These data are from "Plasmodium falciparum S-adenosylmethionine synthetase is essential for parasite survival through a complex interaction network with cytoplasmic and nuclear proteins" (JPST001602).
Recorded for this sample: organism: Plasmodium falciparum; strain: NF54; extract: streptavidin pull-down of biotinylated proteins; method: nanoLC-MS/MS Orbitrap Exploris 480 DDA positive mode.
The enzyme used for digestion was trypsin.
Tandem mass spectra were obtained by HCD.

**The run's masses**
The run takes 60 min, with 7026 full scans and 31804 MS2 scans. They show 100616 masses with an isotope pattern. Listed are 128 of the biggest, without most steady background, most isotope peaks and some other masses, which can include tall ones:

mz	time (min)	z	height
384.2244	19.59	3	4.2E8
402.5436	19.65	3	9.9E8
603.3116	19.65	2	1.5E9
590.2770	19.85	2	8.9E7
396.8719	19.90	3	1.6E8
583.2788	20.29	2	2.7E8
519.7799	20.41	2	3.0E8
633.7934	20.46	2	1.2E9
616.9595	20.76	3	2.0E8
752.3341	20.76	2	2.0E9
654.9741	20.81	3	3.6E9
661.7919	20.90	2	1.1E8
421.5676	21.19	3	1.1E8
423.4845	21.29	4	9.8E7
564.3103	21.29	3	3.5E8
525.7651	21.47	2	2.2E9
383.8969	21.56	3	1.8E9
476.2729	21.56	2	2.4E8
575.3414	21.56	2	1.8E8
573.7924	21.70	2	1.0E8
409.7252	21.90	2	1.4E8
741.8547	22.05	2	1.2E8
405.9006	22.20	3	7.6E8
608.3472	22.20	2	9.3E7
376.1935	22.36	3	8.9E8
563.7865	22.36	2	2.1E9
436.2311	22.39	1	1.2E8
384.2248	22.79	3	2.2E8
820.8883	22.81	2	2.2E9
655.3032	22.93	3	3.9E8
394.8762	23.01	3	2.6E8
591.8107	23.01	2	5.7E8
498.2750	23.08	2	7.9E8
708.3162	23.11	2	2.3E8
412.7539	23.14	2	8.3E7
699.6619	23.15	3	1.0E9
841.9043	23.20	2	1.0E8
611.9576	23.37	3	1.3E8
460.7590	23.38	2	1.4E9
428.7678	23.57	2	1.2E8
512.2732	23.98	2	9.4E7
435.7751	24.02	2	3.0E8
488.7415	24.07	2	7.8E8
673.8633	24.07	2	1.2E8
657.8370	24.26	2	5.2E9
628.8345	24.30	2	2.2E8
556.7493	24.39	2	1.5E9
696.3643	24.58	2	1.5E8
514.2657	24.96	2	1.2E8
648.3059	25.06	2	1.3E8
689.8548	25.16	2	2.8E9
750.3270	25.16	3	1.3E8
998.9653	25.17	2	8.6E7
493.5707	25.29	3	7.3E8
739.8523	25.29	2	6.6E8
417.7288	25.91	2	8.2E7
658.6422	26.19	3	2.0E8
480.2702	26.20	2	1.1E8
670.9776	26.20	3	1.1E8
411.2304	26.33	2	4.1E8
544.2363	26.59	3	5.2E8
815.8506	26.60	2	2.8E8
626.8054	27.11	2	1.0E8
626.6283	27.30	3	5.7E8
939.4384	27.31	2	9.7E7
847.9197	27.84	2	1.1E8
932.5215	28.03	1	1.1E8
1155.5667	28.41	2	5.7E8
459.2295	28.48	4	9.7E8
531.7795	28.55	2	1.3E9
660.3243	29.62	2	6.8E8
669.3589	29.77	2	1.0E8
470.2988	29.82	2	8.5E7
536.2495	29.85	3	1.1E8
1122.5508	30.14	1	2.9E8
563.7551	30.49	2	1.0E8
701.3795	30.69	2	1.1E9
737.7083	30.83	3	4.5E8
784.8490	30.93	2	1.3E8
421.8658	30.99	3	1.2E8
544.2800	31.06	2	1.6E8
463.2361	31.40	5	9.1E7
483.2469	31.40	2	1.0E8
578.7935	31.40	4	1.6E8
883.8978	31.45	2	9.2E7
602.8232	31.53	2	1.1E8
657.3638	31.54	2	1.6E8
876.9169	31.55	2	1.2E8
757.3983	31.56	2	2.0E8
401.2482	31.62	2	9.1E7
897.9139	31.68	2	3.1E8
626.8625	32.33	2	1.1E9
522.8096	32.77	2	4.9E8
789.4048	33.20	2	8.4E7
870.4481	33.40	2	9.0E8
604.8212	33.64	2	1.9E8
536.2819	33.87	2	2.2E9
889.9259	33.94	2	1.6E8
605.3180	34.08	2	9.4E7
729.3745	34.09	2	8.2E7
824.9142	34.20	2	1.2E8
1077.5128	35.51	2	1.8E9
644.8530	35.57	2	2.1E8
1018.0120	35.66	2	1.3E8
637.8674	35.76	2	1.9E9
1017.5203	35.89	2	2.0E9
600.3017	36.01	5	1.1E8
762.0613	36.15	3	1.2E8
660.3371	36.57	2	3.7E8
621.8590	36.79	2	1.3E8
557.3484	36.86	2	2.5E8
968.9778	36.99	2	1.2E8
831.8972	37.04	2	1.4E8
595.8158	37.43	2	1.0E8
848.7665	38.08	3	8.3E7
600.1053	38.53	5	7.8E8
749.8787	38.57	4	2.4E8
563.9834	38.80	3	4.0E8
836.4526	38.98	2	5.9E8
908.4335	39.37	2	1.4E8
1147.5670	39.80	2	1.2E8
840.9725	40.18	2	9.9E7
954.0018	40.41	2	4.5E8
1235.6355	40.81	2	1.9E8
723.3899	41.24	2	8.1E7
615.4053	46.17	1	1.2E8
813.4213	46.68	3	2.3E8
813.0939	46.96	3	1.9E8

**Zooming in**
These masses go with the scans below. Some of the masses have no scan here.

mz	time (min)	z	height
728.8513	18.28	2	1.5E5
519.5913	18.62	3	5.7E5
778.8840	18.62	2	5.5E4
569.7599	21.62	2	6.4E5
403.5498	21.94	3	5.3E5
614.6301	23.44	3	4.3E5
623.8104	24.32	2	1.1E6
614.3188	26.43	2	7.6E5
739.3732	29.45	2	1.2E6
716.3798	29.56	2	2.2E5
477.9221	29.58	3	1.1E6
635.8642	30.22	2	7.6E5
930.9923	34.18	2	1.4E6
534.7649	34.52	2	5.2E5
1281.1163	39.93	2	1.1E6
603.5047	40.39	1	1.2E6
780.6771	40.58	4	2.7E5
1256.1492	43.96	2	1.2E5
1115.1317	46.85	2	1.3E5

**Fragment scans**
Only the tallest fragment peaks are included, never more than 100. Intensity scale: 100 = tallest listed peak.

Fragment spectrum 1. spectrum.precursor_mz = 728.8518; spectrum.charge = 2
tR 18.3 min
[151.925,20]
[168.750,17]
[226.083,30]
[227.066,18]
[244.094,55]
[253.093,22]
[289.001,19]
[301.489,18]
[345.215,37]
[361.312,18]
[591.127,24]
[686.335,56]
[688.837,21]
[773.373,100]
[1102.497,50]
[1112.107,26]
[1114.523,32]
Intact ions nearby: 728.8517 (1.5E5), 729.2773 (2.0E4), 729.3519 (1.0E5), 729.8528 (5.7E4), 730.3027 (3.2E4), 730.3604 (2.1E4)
Proposed peptides:
- ENVNNISPDEPTK 90%
Ions assigned:
773.373,y7
686.335,y6
244.094,b2
345.215,y3
1114.523,y10
226.083,b2-18
227.066,b2-17

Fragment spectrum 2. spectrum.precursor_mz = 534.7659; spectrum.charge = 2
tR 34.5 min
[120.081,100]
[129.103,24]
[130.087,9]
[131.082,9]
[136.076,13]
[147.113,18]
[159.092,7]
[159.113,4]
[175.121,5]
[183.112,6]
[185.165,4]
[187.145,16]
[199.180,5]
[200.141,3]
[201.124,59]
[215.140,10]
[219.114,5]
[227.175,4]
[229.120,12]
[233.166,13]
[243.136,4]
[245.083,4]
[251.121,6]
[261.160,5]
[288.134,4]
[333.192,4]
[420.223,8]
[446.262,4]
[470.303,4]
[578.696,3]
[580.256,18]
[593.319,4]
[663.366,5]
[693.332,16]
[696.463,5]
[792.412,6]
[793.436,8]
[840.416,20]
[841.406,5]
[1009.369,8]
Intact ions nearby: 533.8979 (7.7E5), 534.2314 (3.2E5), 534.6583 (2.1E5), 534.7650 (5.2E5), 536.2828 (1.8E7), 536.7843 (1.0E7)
Proposed peptides:
- DLFIC(cam)SWK 99%
Ions assigned:
120.081,imm F
201.124,a2
129.103,y1-18
840.416,y6
147.113,y1
580.256,y4
693.332,y5
233.166,int. LF-28
229.120,b2
130.087,y1-17
420.223,y3
159.092,imm W
261.160,int. LF
333.192,y2

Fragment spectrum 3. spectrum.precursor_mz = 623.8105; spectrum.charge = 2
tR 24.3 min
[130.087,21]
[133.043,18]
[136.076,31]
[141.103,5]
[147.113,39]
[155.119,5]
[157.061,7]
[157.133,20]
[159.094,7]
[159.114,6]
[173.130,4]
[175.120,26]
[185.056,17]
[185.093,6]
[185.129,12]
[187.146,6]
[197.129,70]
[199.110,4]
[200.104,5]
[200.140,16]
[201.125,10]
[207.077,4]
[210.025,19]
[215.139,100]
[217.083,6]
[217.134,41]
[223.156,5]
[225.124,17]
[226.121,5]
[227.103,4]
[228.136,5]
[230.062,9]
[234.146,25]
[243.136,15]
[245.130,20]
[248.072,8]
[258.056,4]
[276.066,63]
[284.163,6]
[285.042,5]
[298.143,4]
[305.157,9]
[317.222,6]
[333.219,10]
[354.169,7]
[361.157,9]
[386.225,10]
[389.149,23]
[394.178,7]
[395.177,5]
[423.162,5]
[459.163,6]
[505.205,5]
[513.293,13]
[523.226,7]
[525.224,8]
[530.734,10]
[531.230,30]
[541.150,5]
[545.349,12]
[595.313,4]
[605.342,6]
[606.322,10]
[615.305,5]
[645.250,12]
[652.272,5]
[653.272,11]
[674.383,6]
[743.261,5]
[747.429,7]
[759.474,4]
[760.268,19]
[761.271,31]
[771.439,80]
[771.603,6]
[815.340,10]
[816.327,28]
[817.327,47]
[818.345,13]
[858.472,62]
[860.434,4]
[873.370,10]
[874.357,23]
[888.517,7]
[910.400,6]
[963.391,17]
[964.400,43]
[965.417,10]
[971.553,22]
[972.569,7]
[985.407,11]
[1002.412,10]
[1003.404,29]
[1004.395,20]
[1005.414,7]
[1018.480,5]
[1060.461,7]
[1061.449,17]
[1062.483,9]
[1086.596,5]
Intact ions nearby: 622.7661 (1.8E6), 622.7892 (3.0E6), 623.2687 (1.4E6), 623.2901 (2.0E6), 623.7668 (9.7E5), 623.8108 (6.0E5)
Proposed peptides:
- C(cam)DISPEASIVR 99%
Ions assigned:
771.439,y7
276.066,b2
858.472,y8
175.120,y1
389.149,b3
971.553,y9
133.043,a1
545.349,y5
386.225,y7^2
361.157,a3
248.072,a2
674.383,y6
615.305,parent-17^2
1086.596,y10
258.056,b2-18
298.143,int. PEA

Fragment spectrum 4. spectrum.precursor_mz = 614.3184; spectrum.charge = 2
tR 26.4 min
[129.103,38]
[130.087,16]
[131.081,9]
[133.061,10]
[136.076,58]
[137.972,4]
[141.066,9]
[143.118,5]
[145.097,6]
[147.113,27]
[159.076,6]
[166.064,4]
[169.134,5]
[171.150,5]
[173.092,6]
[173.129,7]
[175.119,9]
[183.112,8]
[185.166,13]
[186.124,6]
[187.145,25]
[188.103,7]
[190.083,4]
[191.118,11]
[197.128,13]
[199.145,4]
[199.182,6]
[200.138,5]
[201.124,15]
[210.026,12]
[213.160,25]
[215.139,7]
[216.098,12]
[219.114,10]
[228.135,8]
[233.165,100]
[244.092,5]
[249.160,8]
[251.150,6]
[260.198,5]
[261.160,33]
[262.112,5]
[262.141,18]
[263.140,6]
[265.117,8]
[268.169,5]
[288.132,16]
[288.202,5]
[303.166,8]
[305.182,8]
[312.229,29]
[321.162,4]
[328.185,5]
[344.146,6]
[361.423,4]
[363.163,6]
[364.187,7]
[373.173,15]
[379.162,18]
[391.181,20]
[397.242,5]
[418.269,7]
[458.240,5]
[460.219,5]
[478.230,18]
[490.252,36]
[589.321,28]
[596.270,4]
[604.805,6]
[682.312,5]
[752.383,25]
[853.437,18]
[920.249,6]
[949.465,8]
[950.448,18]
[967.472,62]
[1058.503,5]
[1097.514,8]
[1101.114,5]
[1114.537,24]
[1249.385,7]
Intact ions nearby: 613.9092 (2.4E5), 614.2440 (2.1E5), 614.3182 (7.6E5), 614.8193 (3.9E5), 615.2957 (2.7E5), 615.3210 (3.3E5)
Proposed peptides:
- IFNTYVVEDK 99%
Ions assigned:
233.165,a2
967.472,y8
136.076,imm Y
129.103,y1-18
490.252,y4
261.160,b2
589.321,y5
147.113,y1
752.383,y6
1114.537,y9
391.181,y3
478.230,int. NTYV
853.437,y7
262.141,y2
379.162,int. NTY
950.448,y8-17
130.087,y1-17
373.173,y3-18
216.098,int. NT
949.465,b8-17
265.117,int. TY
1097.514,y9-17
188.103,int. NT-28
364.187,int. TYV
263.140,int. YV
344.146,int. VED
171.150,int. VV-28
328.185,int. VVE
458.240,b4-18
199.145,int. VV

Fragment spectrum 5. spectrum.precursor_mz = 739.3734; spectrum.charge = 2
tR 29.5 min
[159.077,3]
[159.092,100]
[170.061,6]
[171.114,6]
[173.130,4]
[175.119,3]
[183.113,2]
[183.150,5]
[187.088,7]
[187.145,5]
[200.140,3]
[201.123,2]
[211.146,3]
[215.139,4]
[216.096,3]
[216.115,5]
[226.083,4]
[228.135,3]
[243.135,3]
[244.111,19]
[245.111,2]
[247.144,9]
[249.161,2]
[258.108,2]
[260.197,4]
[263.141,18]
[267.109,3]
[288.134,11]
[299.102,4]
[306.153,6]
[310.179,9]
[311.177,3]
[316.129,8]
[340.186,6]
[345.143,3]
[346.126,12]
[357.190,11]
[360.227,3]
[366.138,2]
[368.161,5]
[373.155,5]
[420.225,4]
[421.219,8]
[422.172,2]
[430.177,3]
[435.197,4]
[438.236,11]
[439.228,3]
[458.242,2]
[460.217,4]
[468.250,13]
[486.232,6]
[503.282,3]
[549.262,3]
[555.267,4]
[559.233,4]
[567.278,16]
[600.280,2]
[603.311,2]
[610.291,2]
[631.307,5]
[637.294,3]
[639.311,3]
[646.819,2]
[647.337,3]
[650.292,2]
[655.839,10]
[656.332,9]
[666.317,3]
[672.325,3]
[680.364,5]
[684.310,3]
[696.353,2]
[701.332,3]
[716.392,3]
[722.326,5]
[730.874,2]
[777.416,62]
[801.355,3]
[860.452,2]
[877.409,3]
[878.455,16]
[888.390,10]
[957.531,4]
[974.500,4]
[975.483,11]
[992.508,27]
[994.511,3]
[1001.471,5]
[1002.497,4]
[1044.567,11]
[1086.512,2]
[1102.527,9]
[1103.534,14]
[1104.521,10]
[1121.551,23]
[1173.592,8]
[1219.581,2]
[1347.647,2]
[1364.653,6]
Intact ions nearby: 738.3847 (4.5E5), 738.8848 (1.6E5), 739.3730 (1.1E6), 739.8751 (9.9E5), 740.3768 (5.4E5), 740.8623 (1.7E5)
Proposed peptides:
- LGWENTPIEQYK 99%
Ions assigned:
159.092,imm W
777.416,y6
992.508,y8
1121.551,y9
244.111,int. GW
567.278,y4
1103.534,y9-18
468.250,int. PIEQ
975.483,y8-17
288.134,int. WE-28
438.236,y3
357.190,b3
1104.521,y9-17
310.179,y2
316.129,int. WE
1364.653,y11
486.232,b4
171.114,b2
340.186,int. PIE
373.155,int. GWE
680.364,y5
631.307,int. PIEQY
183.150,int. PI-28
216.115,int. GW-28
420.225,y3-18
974.500,y8-18
215.139,int. IE-28
345.143,int. ENT
216.096,int. NT
701.332,b6
211.146,int. PI
243.135,int. IE
860.452,y7-18
458.242,a4
600.280,b5
258.108,int. EQ

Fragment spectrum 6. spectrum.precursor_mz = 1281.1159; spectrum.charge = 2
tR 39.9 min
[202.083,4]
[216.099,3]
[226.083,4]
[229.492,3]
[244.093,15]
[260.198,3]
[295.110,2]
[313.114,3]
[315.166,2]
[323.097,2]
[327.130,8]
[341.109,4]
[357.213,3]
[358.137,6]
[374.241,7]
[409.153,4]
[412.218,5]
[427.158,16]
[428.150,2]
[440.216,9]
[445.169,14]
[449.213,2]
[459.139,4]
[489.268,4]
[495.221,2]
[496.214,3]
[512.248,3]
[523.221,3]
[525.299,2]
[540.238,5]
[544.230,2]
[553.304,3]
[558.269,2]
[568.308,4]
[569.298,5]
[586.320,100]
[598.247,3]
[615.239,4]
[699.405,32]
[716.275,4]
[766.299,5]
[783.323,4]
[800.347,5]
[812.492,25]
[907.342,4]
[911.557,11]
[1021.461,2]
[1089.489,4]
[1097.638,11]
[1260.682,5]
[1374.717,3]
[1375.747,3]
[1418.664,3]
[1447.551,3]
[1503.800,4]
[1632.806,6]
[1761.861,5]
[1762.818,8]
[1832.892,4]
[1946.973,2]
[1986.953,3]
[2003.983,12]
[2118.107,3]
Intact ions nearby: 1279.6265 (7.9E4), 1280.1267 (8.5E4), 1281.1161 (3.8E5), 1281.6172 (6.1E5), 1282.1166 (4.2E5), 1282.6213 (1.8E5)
Proposed peptides:
- NENSIGNAEEENYWVLLPDNLK 99%
Ions assigned:
586.320,y5
699.405,y6
812.492,y7
427.158,b4-18
244.093,b2
445.169,b4
2003.983,y17
1097.638,y9
911.557,y8
440.216,int. LPDN
327.130,int. PDN
374.241,y3
358.137,b3
1632.806,y13
800.347,b8
1761.861,y14
569.298,y5-17
540.238,b5-18
1260.682,y10
1832.892,y15
489.268,y4
341.109,b3-17
568.308,y5-18
783.323,b8-17
1503.800,y12
202.083,int. NS
226.083,b2-18
357.213,y3-17
260.198,y2
1986.953,y17-17
1447.551,b13-17
598.247,b6-17
216.099,a2
1946.973,y16
315.166,int. NSI

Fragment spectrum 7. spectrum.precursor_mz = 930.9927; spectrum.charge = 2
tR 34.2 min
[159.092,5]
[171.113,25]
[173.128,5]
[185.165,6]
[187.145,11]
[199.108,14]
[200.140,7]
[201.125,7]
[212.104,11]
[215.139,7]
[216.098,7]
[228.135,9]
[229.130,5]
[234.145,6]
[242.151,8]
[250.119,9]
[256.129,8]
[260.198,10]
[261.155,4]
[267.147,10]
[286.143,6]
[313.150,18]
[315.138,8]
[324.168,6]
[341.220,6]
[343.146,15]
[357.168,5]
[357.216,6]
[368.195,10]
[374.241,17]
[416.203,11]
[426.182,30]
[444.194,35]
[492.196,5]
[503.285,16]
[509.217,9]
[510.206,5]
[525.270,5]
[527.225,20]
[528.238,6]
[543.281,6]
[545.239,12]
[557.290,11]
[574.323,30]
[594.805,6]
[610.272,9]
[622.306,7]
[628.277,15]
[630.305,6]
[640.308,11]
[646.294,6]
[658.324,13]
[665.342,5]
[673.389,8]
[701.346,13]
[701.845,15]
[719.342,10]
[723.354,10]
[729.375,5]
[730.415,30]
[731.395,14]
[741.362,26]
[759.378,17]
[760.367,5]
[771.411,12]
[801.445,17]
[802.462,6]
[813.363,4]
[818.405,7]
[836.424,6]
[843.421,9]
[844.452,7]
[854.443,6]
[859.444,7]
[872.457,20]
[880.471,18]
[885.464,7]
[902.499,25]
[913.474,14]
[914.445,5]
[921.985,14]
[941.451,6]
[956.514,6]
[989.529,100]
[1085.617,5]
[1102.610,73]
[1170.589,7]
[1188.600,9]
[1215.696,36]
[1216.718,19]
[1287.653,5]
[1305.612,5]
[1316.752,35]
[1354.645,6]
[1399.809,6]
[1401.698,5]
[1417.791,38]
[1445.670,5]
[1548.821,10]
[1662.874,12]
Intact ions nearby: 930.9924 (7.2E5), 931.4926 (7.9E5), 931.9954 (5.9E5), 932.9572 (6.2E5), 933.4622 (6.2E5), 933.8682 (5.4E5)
Proposed peptides:
- TPGGMTTLISTAGVAENIK 99%
Ions assigned:
989.529,y10
1102.610,y11
1417.791,y14
1215.696,y12
1316.752,y13
444.194,b5
574.323,y5
426.182,b5-18
730.415,y7
741.362,b8-18
171.113,a2
902.499,y9
527.225,b6-18
872.457,b9
880.471,y18^2
313.150,b4
374.241,y3
759.378,b8
801.445,y8
503.285,y4
343.146,int. PGGM
628.277,b7-18
199.108,b2
921.985,parent-18^2
545.239,b6
1662.874,y17
187.145,int. TL-28
557.290,y5-17
212.104,int. PGG
1548.821,y15
260.198,y2
228.135,a3
1188.600,b13
256.129,b3
673.389,y6
201.125,int. IS
215.139,int. TL
885.464,y9-17
1170.589,b13-18
854.443,b9-18
357.216,y3-17
646.294,b7
1287.653,b14
173.128,int. IS-28

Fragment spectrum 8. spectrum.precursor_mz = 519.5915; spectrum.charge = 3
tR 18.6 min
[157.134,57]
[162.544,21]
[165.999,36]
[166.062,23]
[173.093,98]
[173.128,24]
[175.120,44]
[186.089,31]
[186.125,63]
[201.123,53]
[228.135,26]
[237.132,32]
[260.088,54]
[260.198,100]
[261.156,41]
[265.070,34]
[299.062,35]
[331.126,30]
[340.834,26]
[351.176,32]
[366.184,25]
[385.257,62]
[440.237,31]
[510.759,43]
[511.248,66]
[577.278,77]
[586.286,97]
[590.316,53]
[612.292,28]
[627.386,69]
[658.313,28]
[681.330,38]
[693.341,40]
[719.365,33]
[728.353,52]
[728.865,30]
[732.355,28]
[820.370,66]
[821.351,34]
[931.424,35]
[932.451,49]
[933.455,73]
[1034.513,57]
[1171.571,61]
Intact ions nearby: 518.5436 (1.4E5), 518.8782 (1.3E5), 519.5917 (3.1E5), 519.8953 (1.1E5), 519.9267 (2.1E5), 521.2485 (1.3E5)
Proposed peptides:
- TANVHTIDDTNDIK 99%
Ions assigned:
260.198,y2
173.093,b2
586.286,y10^2
577.278,y10-18^2
933.455,y8
820.370,y7
1171.571,y10
1034.513,y9
590.316,y5
728.353,y13^2
351.176,int. NVH
331.126,int. DTN

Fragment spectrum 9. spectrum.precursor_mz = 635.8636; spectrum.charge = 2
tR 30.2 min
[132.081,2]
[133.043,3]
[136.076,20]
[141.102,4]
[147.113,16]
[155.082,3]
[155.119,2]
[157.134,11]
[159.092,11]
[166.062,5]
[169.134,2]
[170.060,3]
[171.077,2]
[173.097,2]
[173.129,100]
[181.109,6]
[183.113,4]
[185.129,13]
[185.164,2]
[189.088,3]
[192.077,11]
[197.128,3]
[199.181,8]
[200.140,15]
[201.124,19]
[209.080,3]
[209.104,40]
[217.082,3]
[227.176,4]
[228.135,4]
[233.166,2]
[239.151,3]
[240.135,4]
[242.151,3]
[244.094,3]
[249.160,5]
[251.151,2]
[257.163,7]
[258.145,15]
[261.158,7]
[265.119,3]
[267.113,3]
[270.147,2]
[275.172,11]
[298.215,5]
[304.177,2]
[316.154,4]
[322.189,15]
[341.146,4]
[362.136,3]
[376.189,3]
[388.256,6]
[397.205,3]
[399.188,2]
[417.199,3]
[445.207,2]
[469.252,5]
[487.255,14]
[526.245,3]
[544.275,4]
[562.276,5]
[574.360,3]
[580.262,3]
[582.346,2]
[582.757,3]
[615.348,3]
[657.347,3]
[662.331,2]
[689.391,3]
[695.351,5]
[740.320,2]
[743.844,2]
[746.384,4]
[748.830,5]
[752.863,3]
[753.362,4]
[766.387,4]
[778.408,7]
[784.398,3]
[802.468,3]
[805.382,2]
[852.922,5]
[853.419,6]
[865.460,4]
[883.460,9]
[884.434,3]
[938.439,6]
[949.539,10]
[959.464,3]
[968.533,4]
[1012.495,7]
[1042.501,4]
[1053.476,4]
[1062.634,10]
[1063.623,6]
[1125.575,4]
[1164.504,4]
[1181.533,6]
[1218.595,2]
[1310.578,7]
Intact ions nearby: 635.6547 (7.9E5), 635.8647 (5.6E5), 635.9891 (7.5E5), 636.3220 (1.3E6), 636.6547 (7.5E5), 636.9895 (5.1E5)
Proposed peptides:
- AHLFIDSVIQK 99%
Ions assigned:
209.104,b2
147.113,y1
322.189,b3
258.145,y2-17
275.172,y2
949.539,y8
1062.634,y9
883.460,b8
257.163,y2-18
388.256,y3
181.109,a2
469.252,b4
865.460,b8-18
316.154,int. IDS
766.387,b7-18
784.398,b7
689.391,y6
802.468,y7
574.360,y5
376.189,int. FID
304.177,b3-18
582.346,b5
Probable co-eluting peptide: SISLDTYIEHMKPDQK (3+), giving b2 201.124, y4 487.255, y5 615.348, y6 746.384, y8 1012.495, y9 1125.575

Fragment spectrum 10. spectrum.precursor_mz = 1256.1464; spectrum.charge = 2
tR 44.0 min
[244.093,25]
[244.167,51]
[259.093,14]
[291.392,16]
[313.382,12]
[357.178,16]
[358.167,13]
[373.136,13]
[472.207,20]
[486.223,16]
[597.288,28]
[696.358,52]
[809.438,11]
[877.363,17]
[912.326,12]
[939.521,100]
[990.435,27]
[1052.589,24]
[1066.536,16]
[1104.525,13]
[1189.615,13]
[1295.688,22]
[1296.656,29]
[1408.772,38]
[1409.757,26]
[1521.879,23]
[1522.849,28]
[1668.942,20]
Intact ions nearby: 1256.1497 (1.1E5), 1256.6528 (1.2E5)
Proposed peptides:
- INEEVEEFILNEIPLEEQVPK 90%
Ions assigned:
939.521,y8
696.358,int. PLEEQV
244.167,y2
1408.772,y12
597.288,int. PLEEQ
990.435,b8
244.093,int. NE
1052.589,y9
1521.879,y13
1295.688,y11
1668.942,y14
472.207,int. NEEV
357.178,b3
486.223,b4
259.093,int. EE
373.136,int. NEE

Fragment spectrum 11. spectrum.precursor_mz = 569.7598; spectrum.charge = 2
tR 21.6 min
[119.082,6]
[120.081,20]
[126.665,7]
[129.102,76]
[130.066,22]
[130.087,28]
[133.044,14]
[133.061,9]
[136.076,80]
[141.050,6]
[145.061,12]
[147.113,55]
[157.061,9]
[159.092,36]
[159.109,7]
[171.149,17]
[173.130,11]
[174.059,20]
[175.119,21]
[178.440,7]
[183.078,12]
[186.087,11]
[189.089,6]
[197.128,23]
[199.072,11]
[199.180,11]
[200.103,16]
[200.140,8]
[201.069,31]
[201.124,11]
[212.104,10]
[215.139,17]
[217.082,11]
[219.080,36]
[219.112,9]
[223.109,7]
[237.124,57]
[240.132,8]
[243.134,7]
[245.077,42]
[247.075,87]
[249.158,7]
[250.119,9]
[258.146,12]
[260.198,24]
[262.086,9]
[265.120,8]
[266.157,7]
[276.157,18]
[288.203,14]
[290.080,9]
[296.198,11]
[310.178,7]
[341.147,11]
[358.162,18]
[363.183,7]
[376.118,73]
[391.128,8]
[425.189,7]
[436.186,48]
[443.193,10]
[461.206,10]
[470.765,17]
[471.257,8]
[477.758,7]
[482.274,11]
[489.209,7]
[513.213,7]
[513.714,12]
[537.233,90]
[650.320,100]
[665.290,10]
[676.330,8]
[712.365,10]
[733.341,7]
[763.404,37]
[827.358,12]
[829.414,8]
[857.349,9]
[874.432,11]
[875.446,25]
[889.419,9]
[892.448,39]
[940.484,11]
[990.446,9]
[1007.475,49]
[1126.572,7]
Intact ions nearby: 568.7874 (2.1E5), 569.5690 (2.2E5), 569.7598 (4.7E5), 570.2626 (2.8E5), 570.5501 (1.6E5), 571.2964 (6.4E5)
Proposed peptides:
- MDEIITC(cam)EK 99%
Ions assigned:
650.320,y5
537.233,y4
247.075,b2
129.102,y1-18
376.118,b3
147.113,y1
1007.475,y8
436.186,y3
245.077,int. DE
892.448,y7
763.404,y6
219.080,a2
130.087,y1-17
197.128,int. IT-18
358.162,int. DEI
276.157,y2
215.139,int. IT
133.044,imm C(cam)
258.146,y2-18
874.432,y7-18
217.082,int. DE-28
290.080,int. C(cam)E
990.446,y8-17
262.086,int. TC(cam)
391.128,int. TC(cam)E
243.134,int. EI

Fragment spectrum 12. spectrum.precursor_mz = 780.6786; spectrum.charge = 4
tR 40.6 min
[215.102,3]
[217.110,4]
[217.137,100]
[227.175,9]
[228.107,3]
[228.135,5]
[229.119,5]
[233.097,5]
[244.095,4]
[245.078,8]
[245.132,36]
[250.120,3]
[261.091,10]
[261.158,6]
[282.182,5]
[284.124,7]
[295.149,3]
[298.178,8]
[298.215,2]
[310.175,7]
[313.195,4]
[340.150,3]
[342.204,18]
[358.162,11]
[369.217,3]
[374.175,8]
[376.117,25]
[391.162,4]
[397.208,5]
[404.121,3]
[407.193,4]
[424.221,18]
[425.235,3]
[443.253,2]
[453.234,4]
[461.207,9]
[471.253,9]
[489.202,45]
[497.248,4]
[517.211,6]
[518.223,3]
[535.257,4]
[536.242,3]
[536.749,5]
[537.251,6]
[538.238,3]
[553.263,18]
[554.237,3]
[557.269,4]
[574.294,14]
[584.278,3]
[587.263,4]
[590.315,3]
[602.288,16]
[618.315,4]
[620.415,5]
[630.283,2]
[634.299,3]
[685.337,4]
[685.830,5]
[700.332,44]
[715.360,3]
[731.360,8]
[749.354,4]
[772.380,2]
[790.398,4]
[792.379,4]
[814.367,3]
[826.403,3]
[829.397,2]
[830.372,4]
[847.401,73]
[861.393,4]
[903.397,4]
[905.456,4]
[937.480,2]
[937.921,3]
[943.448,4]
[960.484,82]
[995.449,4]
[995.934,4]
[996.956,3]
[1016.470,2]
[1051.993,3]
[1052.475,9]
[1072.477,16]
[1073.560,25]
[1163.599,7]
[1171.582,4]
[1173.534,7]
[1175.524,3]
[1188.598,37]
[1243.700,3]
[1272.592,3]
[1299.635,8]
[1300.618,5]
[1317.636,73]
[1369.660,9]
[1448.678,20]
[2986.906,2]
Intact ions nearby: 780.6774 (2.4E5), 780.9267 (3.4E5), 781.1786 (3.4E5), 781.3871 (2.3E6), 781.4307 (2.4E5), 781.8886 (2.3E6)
Proposed peptides:
- LIDVVDSYIIKPIPALPVTPDEPHHNNI 90%
Ions assigned:
342.204,b3
1072.477,y9
358.162,y9^3
1369.660,y12
227.175,b2
731.360,y6
1173.534,y10
537.251,y9^2 13C
536.749,y9^2
228.135,y2-18
229.119,y2-17
587.263,y10^2
685.337,y12^2
905.456,b8
497.248,y4
1272.592,y11
1243.700,b23^2
634.299,y5

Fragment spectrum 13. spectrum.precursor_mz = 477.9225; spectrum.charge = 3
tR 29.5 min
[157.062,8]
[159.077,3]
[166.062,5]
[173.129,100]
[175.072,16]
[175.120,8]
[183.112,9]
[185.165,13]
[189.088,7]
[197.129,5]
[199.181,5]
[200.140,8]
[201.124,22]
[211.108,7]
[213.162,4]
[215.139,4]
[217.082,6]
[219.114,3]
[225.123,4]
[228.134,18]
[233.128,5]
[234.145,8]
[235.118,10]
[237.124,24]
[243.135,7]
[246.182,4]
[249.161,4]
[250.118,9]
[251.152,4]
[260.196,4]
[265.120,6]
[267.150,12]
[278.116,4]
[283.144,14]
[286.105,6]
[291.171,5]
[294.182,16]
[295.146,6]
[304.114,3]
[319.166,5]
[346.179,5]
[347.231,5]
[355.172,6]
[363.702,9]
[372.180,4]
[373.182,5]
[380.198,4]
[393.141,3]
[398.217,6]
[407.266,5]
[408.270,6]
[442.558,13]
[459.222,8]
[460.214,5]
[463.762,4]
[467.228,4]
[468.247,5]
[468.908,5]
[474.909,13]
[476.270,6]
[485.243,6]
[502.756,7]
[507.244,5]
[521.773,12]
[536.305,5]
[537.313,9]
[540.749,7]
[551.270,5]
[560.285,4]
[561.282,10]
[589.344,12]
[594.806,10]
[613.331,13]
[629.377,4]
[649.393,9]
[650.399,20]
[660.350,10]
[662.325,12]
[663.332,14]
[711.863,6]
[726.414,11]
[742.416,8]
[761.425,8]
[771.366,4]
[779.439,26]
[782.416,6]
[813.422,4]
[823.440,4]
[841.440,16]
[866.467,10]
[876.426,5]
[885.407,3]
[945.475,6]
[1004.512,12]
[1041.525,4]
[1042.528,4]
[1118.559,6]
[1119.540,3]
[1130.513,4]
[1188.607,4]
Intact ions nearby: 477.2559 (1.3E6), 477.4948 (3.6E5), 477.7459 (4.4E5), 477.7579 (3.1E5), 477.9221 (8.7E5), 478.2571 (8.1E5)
Proposed peptides:
- SLLNYDIHELSK 99%
Ions assigned:
173.129,a2
201.124,b2
841.440,y7
613.331,y5
1004.512,y8
726.414,y6
183.112,b2-18
234.145,y2
502.756,y8^2
1118.559,y9
476.270,y4
551.270,y9-17^2
347.231,y3
823.440,y7-18
467.228,int. HELS
393.141,int. NYD

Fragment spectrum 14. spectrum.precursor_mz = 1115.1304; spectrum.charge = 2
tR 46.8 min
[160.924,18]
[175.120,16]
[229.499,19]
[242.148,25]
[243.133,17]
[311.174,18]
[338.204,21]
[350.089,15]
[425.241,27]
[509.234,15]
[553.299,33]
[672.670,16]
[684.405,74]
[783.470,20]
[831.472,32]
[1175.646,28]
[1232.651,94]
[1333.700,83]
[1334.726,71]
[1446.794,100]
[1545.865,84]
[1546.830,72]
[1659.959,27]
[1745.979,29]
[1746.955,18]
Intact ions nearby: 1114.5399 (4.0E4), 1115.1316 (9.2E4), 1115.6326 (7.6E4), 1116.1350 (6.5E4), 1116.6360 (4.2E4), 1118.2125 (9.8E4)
Proposed peptides:
- ELLQSIVITGGSSLFPGLIER 99%
Ions assigned:
1446.794,y14
1232.651,y12
1545.865,b15
1333.700,y13
684.405,b6
553.299,b5-18
831.472,y7
1745.979,y17
1175.646,y11
242.148,int. LQ
338.204,b3-18
783.470,b7
243.133,b2
175.120,y1

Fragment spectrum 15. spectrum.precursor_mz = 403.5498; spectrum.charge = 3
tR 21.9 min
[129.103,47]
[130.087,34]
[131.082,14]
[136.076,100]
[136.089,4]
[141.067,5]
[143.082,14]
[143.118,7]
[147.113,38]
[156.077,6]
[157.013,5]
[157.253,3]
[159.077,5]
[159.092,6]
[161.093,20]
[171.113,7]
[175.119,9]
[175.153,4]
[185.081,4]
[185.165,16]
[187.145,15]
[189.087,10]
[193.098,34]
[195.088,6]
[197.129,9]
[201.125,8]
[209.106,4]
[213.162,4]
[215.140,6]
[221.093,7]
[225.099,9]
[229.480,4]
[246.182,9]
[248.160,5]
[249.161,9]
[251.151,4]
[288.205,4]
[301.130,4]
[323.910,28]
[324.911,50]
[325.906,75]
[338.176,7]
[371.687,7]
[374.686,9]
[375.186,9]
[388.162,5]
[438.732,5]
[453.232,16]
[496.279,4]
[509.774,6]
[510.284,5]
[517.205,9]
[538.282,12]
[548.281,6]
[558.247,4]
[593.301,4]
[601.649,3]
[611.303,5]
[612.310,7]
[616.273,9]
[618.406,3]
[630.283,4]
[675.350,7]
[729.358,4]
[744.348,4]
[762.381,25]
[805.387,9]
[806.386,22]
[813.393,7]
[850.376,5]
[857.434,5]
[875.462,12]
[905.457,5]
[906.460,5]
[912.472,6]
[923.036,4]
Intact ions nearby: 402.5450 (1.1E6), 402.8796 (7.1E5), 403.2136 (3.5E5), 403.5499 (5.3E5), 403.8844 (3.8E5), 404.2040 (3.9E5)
Proposed peptides:
- IGYISHYEVK 99%
Ions assigned:
136.076,imm Y
129.103,y1-18
147.113,y1
130.087,y1-17
762.381,y6
538.282,y4
875.462,y7
517.205,int. SHYE
246.182,y2
675.350,y5
143.118,a2
338.176,y5^2
171.113,b2
548.281,y9^2
388.162,int. SHY

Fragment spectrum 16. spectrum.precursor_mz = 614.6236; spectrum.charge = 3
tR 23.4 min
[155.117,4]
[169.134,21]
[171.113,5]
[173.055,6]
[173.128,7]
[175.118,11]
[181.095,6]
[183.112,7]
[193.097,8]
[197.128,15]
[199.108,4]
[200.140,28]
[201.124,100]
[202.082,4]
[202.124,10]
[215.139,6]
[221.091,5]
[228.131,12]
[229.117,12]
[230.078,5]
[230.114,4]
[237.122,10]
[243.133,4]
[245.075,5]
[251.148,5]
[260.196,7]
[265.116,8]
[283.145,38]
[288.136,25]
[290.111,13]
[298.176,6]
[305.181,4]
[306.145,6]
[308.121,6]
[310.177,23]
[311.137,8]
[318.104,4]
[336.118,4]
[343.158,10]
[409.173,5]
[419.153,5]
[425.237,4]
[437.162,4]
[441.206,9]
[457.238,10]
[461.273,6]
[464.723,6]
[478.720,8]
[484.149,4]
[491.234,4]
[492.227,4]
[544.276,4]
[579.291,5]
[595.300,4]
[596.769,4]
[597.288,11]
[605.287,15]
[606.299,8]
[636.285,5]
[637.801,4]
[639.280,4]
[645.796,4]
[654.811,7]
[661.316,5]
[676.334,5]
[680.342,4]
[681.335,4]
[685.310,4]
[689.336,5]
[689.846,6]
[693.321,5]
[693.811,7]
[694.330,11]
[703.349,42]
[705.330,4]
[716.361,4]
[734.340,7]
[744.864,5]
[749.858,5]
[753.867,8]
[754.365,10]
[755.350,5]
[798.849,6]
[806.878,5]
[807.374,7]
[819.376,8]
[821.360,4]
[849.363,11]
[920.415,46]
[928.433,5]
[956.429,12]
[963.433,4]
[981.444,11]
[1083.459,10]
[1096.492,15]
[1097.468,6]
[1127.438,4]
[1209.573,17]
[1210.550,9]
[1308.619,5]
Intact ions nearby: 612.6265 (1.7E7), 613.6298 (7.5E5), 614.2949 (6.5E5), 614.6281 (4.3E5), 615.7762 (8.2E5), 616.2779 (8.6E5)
Proposed peptides:
- DININ(deam)DSIHNEDSNIK 50%
- DININDSIHNEDSNIK at M+1 20%
- DIN(deam)INDSIHNEDSNIK 15%
Ions assigned, assuming the first:
201.124,a2
956.429,y8
229.117,b2
343.158,b3
819.376,y7
478.720,y8^2
807.374,y14^2
693.811,y12^2
260.196,y2
461.273,y4
798.849,y14-17^2
636.285,y11^2
705.330,y6
685.310,y12-17^2

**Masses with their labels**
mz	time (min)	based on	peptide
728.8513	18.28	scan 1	ENVNNISPDEPTK
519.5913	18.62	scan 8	TANVHTIDDTNDIK
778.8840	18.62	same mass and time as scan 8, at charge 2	TANVHTIDDTNDIK
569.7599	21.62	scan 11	MDEIITC(cam)EK
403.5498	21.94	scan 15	IGYISHYEVK
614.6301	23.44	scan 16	DININ(deam)DSIHNEDSNIK (uncertain)
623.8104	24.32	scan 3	C(cam)DISPEASIVR
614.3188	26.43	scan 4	IFNTYVVEDK
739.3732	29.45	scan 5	LGWENTPIEQYK
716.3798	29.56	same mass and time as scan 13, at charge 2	SLLNYDIHELSK
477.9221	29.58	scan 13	SLLNYDIHELSK
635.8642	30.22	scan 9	AHLFIDSVIQK
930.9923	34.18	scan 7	TPGGMTTLISTAGVAENIK
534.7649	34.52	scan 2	DLFIC(cam)SWK
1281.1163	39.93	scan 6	NENSIGNAEEENYWVLLPDNLK
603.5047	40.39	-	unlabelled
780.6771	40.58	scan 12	LIDVVDSYIIKPIPALPVTPDEPHHNNI
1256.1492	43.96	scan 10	INEEVEEFILNEIPLEEQVPK
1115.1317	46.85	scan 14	ELLQSIVITGGSSLFPGLIER